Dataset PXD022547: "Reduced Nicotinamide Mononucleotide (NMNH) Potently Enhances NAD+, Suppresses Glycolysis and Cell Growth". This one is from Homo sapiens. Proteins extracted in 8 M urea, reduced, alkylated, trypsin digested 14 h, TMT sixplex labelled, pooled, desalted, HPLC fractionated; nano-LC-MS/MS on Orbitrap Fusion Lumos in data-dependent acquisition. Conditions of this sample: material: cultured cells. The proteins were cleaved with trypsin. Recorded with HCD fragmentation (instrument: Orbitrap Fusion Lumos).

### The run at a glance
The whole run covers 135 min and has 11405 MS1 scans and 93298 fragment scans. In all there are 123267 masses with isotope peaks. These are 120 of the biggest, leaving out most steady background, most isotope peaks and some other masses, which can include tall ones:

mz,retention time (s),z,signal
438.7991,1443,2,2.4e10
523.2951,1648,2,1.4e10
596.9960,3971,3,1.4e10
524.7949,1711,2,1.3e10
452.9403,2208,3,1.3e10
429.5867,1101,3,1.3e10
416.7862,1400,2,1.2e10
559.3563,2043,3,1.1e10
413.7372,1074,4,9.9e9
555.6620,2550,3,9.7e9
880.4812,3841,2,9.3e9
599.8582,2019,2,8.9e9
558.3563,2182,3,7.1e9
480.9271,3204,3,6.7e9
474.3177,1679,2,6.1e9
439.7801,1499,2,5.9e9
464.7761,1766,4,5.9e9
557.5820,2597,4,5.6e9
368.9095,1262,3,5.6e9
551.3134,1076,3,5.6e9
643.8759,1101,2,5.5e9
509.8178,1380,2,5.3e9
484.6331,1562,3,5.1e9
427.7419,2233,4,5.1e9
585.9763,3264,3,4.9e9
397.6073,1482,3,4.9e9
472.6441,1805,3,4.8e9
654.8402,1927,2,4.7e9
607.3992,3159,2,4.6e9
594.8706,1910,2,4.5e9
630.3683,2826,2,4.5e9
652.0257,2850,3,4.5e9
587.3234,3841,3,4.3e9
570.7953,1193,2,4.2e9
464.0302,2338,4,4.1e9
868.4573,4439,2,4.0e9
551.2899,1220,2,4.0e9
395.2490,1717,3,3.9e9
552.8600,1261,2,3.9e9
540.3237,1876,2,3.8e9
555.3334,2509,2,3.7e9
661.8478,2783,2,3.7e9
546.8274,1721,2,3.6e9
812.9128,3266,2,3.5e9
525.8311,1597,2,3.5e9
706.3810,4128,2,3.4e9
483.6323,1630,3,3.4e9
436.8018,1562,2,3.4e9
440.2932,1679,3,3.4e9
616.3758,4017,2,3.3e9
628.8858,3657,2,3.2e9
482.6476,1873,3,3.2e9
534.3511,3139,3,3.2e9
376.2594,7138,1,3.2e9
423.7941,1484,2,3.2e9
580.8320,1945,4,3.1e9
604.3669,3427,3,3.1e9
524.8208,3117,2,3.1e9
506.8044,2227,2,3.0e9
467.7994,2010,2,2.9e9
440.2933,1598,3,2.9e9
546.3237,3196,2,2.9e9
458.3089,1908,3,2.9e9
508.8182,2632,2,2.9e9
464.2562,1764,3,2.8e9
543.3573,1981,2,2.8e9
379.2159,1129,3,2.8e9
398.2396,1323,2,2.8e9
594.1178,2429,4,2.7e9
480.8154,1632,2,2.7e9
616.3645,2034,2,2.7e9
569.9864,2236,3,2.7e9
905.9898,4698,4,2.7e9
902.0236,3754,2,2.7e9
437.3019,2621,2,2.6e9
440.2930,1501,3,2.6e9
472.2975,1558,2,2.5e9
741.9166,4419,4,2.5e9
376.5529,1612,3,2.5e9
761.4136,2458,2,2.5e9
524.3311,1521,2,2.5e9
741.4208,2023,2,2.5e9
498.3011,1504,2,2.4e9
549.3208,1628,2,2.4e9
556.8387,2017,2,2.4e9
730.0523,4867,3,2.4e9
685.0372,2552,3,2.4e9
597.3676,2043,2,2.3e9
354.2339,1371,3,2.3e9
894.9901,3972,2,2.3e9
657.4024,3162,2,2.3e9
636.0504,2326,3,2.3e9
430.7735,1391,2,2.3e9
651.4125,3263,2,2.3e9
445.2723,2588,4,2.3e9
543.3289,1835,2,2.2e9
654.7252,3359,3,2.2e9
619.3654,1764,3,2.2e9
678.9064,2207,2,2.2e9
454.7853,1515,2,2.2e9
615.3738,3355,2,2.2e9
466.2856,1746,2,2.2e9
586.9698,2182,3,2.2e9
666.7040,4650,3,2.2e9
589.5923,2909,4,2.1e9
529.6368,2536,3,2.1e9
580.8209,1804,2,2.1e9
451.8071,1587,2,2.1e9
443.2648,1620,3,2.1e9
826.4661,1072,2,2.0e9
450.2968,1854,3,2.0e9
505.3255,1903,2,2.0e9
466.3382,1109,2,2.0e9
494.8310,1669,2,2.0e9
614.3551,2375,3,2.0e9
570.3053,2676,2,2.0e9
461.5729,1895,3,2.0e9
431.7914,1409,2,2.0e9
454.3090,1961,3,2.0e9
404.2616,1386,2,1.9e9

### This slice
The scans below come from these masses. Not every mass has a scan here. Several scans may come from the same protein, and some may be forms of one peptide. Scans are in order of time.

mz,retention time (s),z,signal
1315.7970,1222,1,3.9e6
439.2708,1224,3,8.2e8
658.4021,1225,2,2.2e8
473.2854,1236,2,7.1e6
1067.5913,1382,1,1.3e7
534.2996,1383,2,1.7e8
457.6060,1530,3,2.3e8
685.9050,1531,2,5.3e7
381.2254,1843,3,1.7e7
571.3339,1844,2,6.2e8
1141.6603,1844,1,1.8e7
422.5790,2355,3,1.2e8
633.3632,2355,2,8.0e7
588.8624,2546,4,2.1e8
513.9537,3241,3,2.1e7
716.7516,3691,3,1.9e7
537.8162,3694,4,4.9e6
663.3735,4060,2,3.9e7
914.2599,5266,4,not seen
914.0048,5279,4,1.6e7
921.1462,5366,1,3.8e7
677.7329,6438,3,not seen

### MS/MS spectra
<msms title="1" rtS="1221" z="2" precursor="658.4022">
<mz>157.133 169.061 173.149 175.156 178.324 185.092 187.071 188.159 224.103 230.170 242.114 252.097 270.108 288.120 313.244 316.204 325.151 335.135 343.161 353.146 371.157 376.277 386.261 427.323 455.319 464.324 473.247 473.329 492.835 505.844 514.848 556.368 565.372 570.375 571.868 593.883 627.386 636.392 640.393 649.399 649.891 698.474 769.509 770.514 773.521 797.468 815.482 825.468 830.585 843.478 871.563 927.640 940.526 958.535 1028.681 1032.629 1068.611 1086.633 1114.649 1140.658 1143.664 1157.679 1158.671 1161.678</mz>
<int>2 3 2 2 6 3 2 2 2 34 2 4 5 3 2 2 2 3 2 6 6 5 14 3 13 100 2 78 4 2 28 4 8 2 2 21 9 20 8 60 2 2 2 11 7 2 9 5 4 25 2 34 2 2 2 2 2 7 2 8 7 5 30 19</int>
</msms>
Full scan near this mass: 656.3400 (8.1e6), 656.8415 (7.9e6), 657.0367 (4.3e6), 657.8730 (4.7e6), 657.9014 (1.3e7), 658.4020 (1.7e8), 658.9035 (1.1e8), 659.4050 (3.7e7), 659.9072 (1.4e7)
Candidate: EGTTPK(tmt)PK(tmt)
Reliability: 99%
Could also be: none
Source protein: Large ribosomal subunit protein eL37 (RPL37, P61927)
Assigned peaks: 169.061 -> b2-H2O | 187.071 -> b2 | 230.170 -> tag ion | 270.108 -> b3-H2O | 288.120 -> b3 | 371.157 -> b4-H2O | 376.277 -> y1 | 455.319 -> y2-H2O | 464.324 -> y4++ | 473.329 -> y2 | 505.844 -> y5-H2O++ | 514.848 -> y5++ | 556.368 -> y6-H2O++ | 565.372 -> y6++ | 593.883 -> y7++ | 649.399 -> prec-H2O++ | 649.891 -> prec-NH3++ | 815.482 -> a6 | 825.468 -> b6-H2O | 830.585 -> y3 | 843.478 -> b6 | 927.640 -> y4 | 940.526 -> b7 | 1028.681 -> y5

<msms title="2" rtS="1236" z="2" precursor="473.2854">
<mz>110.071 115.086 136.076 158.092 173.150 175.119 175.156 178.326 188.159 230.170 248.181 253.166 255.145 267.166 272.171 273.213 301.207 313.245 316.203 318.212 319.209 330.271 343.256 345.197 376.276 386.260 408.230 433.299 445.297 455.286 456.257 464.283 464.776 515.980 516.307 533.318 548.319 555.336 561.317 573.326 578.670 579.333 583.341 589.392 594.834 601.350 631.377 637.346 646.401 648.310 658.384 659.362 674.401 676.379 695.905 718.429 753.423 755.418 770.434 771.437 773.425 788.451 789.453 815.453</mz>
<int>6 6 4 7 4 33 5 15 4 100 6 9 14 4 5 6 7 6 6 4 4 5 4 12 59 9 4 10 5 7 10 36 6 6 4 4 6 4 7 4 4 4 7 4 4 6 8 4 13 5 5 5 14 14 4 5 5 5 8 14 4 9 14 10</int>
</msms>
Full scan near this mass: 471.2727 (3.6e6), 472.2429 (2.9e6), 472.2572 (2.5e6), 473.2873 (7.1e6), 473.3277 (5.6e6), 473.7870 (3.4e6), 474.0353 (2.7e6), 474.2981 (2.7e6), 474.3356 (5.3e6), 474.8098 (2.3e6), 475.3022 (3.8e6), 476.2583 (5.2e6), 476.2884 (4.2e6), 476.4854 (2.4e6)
Candidate: IRQYLPR
Reliability: 99%
Could also be: none
Source protein: CCR4-NOT transcription complex subunit 3 (CNOT3, O75175)
Assigned peaks: 136.076 -> imm Y | 158.092 -> y1-NH3 | 175.119 -> y1 | 253.166 -> b2-NH3 | 255.145 -> y2-NH3 | 272.171 -> y2 | 408.230 -> y6-NH3++ | 464.283 -> prec-H2O++ | 464.776 -> prec-NH3++ | 533.318 -> a4 | 548.319 -> y4 | 561.317 -> b4 | 646.401 -> a5 | 674.401 -> b5 | 676.379 -> y5 | 815.453 -> y6-NH3

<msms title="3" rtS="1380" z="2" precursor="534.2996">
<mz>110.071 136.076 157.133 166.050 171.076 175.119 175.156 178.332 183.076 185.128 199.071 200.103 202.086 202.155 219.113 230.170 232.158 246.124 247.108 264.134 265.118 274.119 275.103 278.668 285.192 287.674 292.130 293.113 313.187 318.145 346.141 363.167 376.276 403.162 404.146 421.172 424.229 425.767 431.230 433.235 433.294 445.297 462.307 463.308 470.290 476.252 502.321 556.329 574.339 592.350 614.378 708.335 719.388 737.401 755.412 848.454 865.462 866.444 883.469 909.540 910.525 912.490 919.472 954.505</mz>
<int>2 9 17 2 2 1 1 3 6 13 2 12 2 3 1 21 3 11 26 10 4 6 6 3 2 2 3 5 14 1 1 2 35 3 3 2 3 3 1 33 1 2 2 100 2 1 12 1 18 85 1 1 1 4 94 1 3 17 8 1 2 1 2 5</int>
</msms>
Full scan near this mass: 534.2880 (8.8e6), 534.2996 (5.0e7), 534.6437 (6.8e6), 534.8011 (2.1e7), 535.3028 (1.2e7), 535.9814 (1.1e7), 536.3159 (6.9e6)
Candidate: LAQYESK(tmt)
Reliability: 99%
Could also be: none
Source protein: Elongation factor 1-beta (EEF1B2, P24534)
Assigned peaks: 136.076 -> imm Y | 157.133 -> a2 | 185.128 -> b2 | 200.103 -> int. AQ | 230.170 -> tag ion | 264.134 -> int. QY-CO | 265.118 -> int. YE-CO | 275.103 -> int. YE-H2O | 285.192 -> a3 | 292.130 -> int. QY | 293.113 -> int. YE | 313.187 -> b3 | 363.167 -> int. AQY | 376.276 -> y1 | 403.162 -> int. QYE-H2O | 421.172 -> int. QYE | 433.235 -> y5-H2O++ | 445.297 -> y2-H2O | 463.308 -> y2 | 476.252 -> b4 | 574.339 -> y3-H2O | 592.350 -> y3 | 737.401 -> y4-H2O | 755.412 -> y4 | 865.462 -> y5-H2O | 866.444 -> y5-NH3 | 883.469 -> y5 | 954.505 -> y6

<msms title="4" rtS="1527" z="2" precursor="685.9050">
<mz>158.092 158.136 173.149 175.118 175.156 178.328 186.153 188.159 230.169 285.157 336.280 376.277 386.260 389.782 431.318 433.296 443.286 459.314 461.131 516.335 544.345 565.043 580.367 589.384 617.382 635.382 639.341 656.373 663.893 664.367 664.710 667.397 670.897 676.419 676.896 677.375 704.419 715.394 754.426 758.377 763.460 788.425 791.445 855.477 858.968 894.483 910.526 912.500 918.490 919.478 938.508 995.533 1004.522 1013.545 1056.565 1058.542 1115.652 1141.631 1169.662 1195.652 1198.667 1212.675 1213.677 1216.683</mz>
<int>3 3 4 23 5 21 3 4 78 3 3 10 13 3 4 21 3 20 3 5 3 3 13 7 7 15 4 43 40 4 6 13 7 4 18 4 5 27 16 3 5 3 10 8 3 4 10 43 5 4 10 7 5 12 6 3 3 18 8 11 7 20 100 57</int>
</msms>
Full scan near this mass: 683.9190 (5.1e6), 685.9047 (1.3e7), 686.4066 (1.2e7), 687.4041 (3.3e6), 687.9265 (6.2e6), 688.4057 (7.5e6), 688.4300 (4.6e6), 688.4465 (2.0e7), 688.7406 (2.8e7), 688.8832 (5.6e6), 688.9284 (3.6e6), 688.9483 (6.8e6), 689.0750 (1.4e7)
Candidate: TK(tmt)GTSSFGK(tmt)
Reliability: 99%
Could also be: none
Source protein: Large ribosomal subunit protein eL37 (RPL37, P61927)
Assigned peaks: 230.169 -> tag ion | 376.277 -> y1 | 431.318 -> a2 | 433.296 -> y2 | 459.314 -> b2 | 516.335 -> b3 | 580.367 -> y3 | 589.384 -> a4 | 617.382 -> b4 | 635.382 -> y8++ | 667.397 -> y4 | 676.419 -> a5 | 676.896 -> prec-H2O++ | 704.419 -> b5 | 754.426 -> y5 | 791.445 -> b6 | 855.477 -> y6 | 894.483 -> y7-H2O | 912.500 -> y7 | 938.508 -> b7 | 995.533 -> b8

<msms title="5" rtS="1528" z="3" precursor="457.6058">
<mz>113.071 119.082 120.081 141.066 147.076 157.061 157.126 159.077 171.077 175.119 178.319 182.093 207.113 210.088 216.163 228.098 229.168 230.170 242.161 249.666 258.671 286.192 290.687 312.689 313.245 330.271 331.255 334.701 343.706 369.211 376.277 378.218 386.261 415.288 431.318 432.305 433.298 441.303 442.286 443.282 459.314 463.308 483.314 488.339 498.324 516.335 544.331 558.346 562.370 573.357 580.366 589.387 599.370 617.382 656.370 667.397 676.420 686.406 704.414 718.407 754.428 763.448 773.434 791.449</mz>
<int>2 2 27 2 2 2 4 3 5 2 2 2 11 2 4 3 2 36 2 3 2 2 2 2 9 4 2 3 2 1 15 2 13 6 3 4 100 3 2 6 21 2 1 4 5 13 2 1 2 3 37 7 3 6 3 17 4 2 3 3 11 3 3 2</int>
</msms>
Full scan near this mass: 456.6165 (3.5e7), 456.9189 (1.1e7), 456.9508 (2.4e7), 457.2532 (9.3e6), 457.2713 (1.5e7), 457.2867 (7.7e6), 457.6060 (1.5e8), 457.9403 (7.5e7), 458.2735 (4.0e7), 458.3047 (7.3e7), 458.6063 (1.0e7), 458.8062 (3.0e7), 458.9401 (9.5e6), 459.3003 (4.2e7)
Same neutral mass as scan 4, in a different charge state and at about the same time. Recurring here: scan 4's b4, b5, b6, y1, y2, y3, y4 and y5.
Candidate: TK(tmt)GTSSFGK(tmt)
Reliability: 99%
Could also be: none
Source protein: Large ribosomal subunit protein eL37 (RPL37, P61927)
Assigned peaks: 120.081 -> imm F | 141.066 -> int. GT-H2O | 159.077 -> int. GT | 230.170 -> tag ion | 249.666 -> b3-H2O++ | 258.671 -> b3++ | 290.687 -> y3++ | 343.706 -> b5-H2O++ | 376.277 -> y1 | 415.288 -> y2-H2O | 431.318 -> a2 | 433.298 -> y2 | 441.303 -> b2-H2O | 442.286 -> b2-NH3 | 459.314 -> b2 | 488.339 -> a3 | 498.324 -> b3-H2O | 516.335 -> b3 | 580.366 -> y3 | 589.387 -> a4 | 599.370 -> b4-H2O | 617.382 -> b4 | 667.397 -> y4 | 676.420 -> a5 | 686.406 -> b5-H2O | 704.414 -> b5 | 754.428 -> y5 | 763.448 -> a6 | 773.434 -> b6-H2O | 791.449 -> b6

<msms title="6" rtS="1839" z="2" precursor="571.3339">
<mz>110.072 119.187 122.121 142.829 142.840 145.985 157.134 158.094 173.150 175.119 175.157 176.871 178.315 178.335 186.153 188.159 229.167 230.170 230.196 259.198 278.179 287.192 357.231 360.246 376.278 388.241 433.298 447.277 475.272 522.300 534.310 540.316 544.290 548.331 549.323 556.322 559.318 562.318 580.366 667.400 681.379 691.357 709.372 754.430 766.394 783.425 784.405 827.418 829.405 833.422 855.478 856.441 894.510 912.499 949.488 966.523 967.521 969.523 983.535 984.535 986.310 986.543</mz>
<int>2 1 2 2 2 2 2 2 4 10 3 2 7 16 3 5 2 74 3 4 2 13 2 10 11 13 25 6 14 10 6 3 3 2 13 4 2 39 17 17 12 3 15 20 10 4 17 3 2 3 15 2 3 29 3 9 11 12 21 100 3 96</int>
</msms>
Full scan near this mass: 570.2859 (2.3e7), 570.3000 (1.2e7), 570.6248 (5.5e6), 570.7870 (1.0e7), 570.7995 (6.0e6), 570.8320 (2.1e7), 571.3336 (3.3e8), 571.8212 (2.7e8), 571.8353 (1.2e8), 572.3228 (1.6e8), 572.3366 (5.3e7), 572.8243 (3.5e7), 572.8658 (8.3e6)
Against scan 4, this peptide measures about 229.14 Da lighter. Recurring here: scan 4's y1, y2, y3, y4, y5 and y6. Shifted by that mass: that scan's b3 to 287.192 (b1 here), b4 to 388.241 (b2 here), b5 to 475.272 (b3 here), b7 to 709.372 (b5 here), b8 to 766.394 (b6 here).
Candidate: (tmt)-GTSSFGK(tmt)
Reliability: 99%
Could also be: none
Source protein: Large ribosomal subunit protein eL37 (RPL37, P61927)
Assigned peaks: 230.170 -> tag ion | 259.198 -> a1 | 287.192 -> b1 | 360.246 -> a2 | 376.278 -> y1 | 388.241 -> b2 | 433.298 -> y2 | 447.277 -> a3 | 475.272 -> b3 | 544.290 -> b4-H2O | 580.366 -> y3 | 667.400 -> y4 | 681.379 -> a5 | 691.357 -> b5-H2O | 709.372 -> b5 | 754.430 -> y5 | 766.394 -> b6 | 855.478 -> y6

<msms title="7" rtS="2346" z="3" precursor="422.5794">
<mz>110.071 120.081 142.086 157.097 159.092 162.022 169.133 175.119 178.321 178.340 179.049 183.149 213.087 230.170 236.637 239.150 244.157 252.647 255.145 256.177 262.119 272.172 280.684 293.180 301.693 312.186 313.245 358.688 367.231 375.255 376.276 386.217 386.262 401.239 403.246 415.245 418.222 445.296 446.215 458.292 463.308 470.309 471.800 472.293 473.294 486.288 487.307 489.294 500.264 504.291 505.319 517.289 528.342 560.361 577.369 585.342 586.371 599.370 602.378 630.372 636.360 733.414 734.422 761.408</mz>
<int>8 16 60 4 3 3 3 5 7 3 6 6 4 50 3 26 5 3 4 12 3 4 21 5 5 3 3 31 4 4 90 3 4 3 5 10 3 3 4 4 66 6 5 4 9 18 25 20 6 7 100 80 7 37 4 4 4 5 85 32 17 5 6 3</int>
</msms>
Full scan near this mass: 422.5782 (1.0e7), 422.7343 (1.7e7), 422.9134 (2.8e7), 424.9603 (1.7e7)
Candidate: VRFNLMEK(tmt)
Reliability: 99%
Could also be: none
Source protein: Splicing factor 3B subunit 5 (SF3B5, Q9BWJ5)
Assigned peaks: 120.081 -> b2-NH3++ | 230.170 -> tag ion | 239.150 -> b2-NH3 | 244.157 -> y2-H2O++ | 256.177 -> b2 | 262.119 -> int. FN | 375.255 -> a3 | 376.276 -> y1 | 386.217 -> b3-NH3 | 403.246 -> b3 | 418.222 -> int. RFN | 487.307 -> y2-H2O | 489.294 -> a4 | 500.264 -> b4-NH3 | 505.319 -> y2 | 517.289 -> b4 | 602.378 -> a5 | 630.372 -> b5 | 636.360 -> y3 | 733.414 -> a6 | 761.408 -> b6

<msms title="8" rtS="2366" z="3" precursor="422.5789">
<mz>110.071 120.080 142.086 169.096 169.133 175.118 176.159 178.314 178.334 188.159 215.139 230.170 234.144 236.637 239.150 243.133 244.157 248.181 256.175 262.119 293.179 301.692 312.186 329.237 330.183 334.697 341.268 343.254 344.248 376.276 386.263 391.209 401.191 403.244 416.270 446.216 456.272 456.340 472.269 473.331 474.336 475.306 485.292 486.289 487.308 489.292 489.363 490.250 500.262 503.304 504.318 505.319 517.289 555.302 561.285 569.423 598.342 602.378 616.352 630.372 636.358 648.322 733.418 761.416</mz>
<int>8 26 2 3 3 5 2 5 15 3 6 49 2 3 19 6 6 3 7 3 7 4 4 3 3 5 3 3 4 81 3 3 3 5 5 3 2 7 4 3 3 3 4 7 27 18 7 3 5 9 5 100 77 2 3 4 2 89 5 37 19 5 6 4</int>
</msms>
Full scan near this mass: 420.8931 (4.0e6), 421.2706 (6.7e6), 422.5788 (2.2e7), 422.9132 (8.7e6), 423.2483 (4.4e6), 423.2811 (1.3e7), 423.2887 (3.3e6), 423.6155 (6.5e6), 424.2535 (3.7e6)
Same precursor as scan 7 and at about the same time. The peaks in common include that scan's b2, b3, b4, b5, b6, y1, y2 and y3.
Candidate: VRFNLMEK(tmt)
Reliability: 99%
Could also be: none
Source protein: Splicing factor 3B subunit 5 (SF3B5, Q9BWJ5)
Assigned peaks: 120.080 -> b2-NH3++ | 230.170 -> tag ion | 239.150 -> b2-NH3 | 244.157 -> y2-H2O++ | 256.175 -> b2 | 262.119 -> int. FN | 376.276 -> y1 | 403.244 -> b3 | 487.308 -> y2-H2O | 489.292 -> a4 | 500.262 -> b4-NH3 | 505.319 -> y2 | 517.289 -> b4 | 602.378 -> a5 | 630.372 -> b5 | 636.358 -> y3 | 733.418 -> a6 | 761.416 -> b6

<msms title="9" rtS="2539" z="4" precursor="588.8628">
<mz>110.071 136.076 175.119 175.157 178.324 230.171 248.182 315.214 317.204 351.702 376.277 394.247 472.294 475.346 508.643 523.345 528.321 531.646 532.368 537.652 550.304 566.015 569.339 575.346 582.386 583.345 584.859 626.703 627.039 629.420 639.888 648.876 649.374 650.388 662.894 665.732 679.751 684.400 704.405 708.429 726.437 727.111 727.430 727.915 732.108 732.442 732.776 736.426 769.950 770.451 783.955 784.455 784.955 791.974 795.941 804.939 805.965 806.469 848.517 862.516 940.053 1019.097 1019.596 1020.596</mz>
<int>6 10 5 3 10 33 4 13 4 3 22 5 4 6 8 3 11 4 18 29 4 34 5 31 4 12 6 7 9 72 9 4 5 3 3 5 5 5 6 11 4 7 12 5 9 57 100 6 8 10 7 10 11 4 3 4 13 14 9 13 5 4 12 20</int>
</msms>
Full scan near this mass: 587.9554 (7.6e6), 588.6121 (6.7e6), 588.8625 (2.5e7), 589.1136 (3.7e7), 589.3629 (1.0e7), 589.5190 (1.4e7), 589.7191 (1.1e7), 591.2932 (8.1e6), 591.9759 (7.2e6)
Candidate: (tmt)-SYEK(tmt)EK(tmt)ASLPGVK(tmt)
Reliability: 99%
Could also be: none
Source protein: Elongation factor 1-beta (EEF1B2, P24534)
Assigned peaks: 136.076 -> imm Y | 230.171 -> tag ion | 315.214 -> y4++ | 317.204 -> b1 | 376.277 -> y1 | 475.346 -> y2 | 508.643 -> b7+++ | 532.368 -> y3 | 537.652 -> b8+++ | 575.346 -> b9+++ | 626.703 -> b11+++ | 627.039 -> b11+++ isotope | 629.420 -> y4 | 862.516 -> b9++

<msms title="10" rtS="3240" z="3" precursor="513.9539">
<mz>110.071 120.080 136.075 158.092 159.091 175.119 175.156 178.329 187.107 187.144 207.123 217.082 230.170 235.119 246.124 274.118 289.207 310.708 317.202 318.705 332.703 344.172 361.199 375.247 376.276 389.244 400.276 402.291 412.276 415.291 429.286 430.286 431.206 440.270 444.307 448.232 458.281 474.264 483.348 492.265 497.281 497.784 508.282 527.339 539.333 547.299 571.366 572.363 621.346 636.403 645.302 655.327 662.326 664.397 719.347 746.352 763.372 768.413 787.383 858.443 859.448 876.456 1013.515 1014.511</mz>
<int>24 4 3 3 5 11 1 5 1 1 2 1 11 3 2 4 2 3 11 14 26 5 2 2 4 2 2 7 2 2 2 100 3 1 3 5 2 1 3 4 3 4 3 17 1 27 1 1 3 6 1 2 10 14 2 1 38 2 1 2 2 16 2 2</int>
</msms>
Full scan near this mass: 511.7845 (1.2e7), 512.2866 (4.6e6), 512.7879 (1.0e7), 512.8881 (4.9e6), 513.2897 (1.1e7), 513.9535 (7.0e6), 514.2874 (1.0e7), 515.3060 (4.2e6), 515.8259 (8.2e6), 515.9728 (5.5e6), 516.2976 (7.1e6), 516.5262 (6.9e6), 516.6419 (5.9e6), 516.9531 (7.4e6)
Candidate: (tmt)-SLPHITDVSWR
Reliability: 99%
Could also be: none
Source protein: COMM domain-containing protein 3 (COMMD3, Q9UBI1)
Assigned peaks: 110.071 -> imm H | 158.092 -> y1-NH3 | 159.091 -> imm W | 175.119 -> y1 | 187.107 -> int. VS | 207.123 -> int. PH-CO | 217.082 -> int. TD | 230.170 -> tag ion | 235.119 -> int. PH | 246.124 -> int. SW-CO | 274.118 -> int. SW | 289.207 -> a1 | 317.202 -> b1 | 332.703 -> b4++ | 344.172 -> y2-NH3 | 361.199 -> y2 | 389.244 -> b5++ | 402.291 -> a2 | 412.276 -> b2-H2O | 430.286 -> b2 | 431.206 -> y3-NH3 | 448.232 -> y3 | 497.281 -> b7++ | 497.784 -> b7++ isotope | 508.282 -> prec-NH3+++ | 527.339 -> b3 | 547.299 -> y4 | 636.403 -> a4 | 645.302 -> y5-NH3 | 662.326 -> y5 | 664.397 -> b4 | 746.352 -> y6-NH3 | 763.372 -> y6 | 858.443 -> y7-H2O | 859.448 -> y7-H2O isotope | 876.456 -> y7 | 1013.515 -> y8 | 1014.511 -> y8 isotope

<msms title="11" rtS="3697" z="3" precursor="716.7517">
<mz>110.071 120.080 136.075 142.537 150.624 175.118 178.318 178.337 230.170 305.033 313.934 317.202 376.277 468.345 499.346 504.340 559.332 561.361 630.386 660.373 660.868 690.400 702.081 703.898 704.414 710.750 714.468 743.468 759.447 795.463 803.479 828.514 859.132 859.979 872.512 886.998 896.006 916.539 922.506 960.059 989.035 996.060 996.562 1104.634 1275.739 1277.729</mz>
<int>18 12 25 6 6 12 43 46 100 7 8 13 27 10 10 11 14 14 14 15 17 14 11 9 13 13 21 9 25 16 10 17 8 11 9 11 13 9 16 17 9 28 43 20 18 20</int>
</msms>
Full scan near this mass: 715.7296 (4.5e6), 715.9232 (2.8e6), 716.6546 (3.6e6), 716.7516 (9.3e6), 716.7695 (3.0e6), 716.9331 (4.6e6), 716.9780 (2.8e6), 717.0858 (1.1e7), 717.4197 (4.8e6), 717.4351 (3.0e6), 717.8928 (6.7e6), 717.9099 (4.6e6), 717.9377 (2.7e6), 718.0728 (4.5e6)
Candidate: (tmt)-SLETVYLERNPLQK(tmt)
Reliability: 99%
Could also be: none
Source protein: Protein phosphatase 1 regulatory subunit 7 (PPP1R7, Q15435)
Assigned peaks: 136.075 -> imm Y | 230.170 -> tag ion | 317.202 -> b1 | 376.277 -> y1 | 504.340 -> y2 | 559.332 -> b3 | 660.373 -> b4 | 660.868 -> b9++ | 710.750 -> prec-H2O+++ | 714.468 -> y4 | 759.447 -> b5 | 795.463 -> y11++ | 828.514 -> y5 | 859.979 -> y12++ | 886.998 -> b13++ | 916.539 -> y13++ | 922.506 -> b6
Likely co-fragmented peptide: (tmt)-VMGLIEGQK(tmt) (2+, m/z 716.93): 630.386 -> b4 | 690.400 -> y4 | 743.468 -> b5 | 803.479 -> y5 | 872.512 -> b6 | 1104.634 -> y8

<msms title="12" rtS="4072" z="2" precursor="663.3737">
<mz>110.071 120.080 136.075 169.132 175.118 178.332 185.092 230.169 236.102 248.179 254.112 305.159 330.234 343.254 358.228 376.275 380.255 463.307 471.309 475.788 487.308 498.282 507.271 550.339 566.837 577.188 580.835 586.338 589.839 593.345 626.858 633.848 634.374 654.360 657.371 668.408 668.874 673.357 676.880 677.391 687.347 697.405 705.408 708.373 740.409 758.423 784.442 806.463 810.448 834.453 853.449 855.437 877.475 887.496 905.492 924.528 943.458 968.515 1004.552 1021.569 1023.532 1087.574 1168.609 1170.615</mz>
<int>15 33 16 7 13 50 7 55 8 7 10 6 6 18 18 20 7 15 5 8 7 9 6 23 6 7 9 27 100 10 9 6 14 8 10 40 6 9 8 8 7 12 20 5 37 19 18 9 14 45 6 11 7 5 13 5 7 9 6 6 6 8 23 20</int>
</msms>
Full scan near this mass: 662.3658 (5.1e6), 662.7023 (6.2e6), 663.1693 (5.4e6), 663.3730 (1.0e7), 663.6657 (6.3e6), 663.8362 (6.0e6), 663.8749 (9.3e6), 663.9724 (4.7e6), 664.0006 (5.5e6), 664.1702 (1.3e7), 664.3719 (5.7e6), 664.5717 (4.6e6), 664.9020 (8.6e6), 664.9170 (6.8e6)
Candidate: (tmt)-QIDATFVRF
Reliability: 99%
Could also be: none
Source protein: Protein phosphatase 1 regulatory subunit 7 (PPP1R7, Q15435)
Assigned peaks: 120.080 -> imm F | 230.169 -> tag ion | 305.159 -> y2-NH3 | 330.234 -> a1 | 358.228 -> b1 | 471.309 -> b2 | 580.835 -> b8++ | 586.338 -> b3 | 654.360 -> prec-H2O++ | 657.371 -> b4 | 740.409 -> y6 | 758.423 -> b5 | 855.437 -> y7 | 905.492 -> b6 | 968.515 -> y8 | 1004.552 -> b7

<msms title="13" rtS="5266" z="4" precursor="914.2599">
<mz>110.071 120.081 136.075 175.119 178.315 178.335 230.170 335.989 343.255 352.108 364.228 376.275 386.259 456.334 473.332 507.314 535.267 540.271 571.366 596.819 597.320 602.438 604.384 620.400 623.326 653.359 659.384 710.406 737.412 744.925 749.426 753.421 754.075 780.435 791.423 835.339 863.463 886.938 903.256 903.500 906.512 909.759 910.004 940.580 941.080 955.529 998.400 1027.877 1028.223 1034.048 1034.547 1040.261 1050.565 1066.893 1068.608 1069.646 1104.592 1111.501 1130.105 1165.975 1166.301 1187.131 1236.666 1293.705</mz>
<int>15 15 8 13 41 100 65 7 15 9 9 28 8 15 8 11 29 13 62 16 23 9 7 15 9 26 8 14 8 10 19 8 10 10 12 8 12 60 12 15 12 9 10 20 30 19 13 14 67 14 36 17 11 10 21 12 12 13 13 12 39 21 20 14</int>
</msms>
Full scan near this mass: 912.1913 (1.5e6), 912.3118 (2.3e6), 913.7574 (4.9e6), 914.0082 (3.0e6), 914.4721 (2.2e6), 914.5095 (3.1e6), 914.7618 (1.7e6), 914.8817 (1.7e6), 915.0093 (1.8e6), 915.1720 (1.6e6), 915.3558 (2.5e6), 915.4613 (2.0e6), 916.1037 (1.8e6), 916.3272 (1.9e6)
Candidate: (tmt)-LLDPSAEIIVLK(tmt)EPPTIRPNSPYDLC(cam)SR via the M+2 peak
Reliability: 90%
Could also be: none
Source protein: Ubiquitin carboxyl-terminal hydrolase 28 (USP28, Q96RU2)
Assigned peaks: 136.075 -> imm Y | 175.119 -> y1 | 230.170 -> tag ion | 343.255 -> b1 | 456.334 -> b2 | 535.267 -> y4 | 571.366 -> b3 | 791.423 -> y18+++ | 886.938 -> y15++ | 940.580 -> b13++ | 941.080 -> b13++ isotope | 955.529 -> b7 | 1027.877 -> y25+++ | 1068.608 -> b8 | 1111.501 -> y9 | 1130.105 -> y17++

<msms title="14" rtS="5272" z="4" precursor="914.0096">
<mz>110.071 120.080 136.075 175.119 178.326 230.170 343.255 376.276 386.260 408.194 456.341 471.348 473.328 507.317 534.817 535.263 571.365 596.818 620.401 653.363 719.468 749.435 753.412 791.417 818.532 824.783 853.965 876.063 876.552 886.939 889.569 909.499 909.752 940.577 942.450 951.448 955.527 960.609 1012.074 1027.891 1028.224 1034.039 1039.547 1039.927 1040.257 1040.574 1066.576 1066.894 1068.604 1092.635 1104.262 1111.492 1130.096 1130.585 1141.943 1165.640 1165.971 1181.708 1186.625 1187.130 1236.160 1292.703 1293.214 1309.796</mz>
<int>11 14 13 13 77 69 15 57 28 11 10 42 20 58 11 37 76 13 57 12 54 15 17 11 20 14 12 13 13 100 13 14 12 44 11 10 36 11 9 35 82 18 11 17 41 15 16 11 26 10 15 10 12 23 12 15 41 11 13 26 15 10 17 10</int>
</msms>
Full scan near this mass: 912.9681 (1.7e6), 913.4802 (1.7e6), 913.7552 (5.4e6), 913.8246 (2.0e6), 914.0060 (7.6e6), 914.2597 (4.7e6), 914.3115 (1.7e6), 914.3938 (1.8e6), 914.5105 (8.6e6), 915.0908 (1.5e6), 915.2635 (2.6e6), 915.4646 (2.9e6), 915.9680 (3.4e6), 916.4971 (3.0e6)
Candidate: (tmt)-LLDPSAEIIVLK(tmt)EPPTIRPNSPYDLC(cam)SR via the M+1 peak
Reliability: 90%
Could also be: none
Source protein: Ubiquitin carboxyl-terminal hydrolase 28 (USP28, Q96RU2)
Assigned peaks: 136.075 -> imm Y | 175.119 -> y1 | 230.170 -> tag ion | 343.255 -> b1 | 456.341 -> b2 | 535.263 -> y4 | 571.365 -> b3 | 791.417 -> y18+++ | 876.063 -> b12++ | 886.939 -> y15++ | 909.499 -> prec-NH3++++ | 909.752 -> prec-NH3++++ isotope | 940.577 -> b13++ | 942.450 -> y16-H2O++ | 951.448 -> y16++ | 955.527 -> b7 | 1027.891 -> y25+++ | 1028.224 -> y25+++ isotope | 1039.927 -> b24+++ | 1040.257 -> b24+++ isotope | 1068.604 -> b8 | 1111.492 -> y9 | 1130.096 -> y17++ | 1181.708 -> b9 | 1186.625 -> y18++ | 1187.130 -> y18++ isotope | 1236.160 -> y19++ | 1292.703 -> y20++ | 1293.214 -> y20++ isotope

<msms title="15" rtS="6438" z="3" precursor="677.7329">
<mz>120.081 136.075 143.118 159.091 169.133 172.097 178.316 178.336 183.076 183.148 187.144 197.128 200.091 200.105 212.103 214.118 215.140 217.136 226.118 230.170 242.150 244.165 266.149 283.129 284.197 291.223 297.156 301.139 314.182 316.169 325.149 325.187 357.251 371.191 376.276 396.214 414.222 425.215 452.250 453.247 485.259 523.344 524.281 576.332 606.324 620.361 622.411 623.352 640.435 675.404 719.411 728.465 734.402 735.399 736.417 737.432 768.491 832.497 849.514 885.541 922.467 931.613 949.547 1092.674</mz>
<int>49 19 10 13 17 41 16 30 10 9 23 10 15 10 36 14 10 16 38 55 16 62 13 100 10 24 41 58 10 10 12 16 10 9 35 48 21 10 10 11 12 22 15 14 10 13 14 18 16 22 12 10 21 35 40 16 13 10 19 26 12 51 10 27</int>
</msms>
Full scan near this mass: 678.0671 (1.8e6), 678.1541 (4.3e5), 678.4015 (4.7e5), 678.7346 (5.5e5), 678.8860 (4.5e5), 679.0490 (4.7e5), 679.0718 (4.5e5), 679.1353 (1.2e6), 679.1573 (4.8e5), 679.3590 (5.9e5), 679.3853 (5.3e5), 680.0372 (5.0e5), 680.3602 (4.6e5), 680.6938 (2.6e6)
Candidate: no peptide assigned

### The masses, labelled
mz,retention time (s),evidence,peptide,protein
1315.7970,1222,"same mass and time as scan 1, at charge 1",EGTTPK(tmt)PK(tmt),RPL37
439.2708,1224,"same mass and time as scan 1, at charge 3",EGTTPK(tmt)PK(tmt),RPL37
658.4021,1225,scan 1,EGTTPK(tmt)PK(tmt),RPL37
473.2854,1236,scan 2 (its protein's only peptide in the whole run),IRQYLPR,CNOT3 (rests on one peptide)
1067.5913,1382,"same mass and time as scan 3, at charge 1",LAQYESK(tmt),EEF1B2
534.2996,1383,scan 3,LAQYESK(tmt),EEF1B2
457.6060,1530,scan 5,TK(tmt)GTSSFGK(tmt),RPL37
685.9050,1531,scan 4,TK(tmt)GTSSFGK(tmt),RPL37
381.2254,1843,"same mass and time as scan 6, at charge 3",(tmt)-GTSSFGK(tmt),RPL37
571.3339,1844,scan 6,(tmt)-GTSSFGK(tmt),RPL37
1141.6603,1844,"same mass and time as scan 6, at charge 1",(tmt)-GTSSFGK(tmt),RPL37
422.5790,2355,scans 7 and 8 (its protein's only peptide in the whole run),VRFNLMEK(tmt),SF3B5 (rests on one peptide)
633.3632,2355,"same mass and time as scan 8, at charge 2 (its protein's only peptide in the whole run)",VRFNLMEK(tmt),SF3B5 (rests on one peptide)
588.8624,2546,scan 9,(tmt)-SYEK(tmt)EK(tmt)ASLPGVK(tmt),EEF1B2
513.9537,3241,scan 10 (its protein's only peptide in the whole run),(tmt)-SLPHITDVSWR,COMMD3 (rests on one peptide)
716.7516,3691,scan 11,(tmt)-SLETVYLERNPLQK(tmt),PPP1R7
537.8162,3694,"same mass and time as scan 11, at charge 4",(tmt)-SLETVYLERNPLQK(tmt),PPP1R7
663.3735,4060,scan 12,(tmt)-QIDATFVRF,PPP1R7
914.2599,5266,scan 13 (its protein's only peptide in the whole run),(tmt)-LLDPSAEIIVLK(tmt)EPPTIRPNSPYDLC(cam)SR via the M+2 peak,USP28 (rests on one peptide)
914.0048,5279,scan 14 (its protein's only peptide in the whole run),(tmt)-LLDPSAEIIVLK(tmt)EPPTIRPNSPYDLC(cam)SR via the M+1 peak,USP28 (rests on one peptide)
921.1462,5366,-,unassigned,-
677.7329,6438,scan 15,unassigned,-

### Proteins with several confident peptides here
- Scans 1, 4, 5 and 6: 3 peptides of Large ribosomal subunit protein eL37 (RPL37, P61927). These scans cover residues 2-10 and 80-87 of its 97 residues.
- Scans 3 and 9: 2 peptides of Elongation factor 1-beta (EEF1B2, P24534). These scans cover residues 61-73 and 123-129 of its 225 residues.
- Scans 11 and 12: 2 peptides of Protein phosphatase 1 regulatory subunit 7 (PPP1R7, Q15435). These scans cover residues 322-335 and 352-360 of its 360 residues.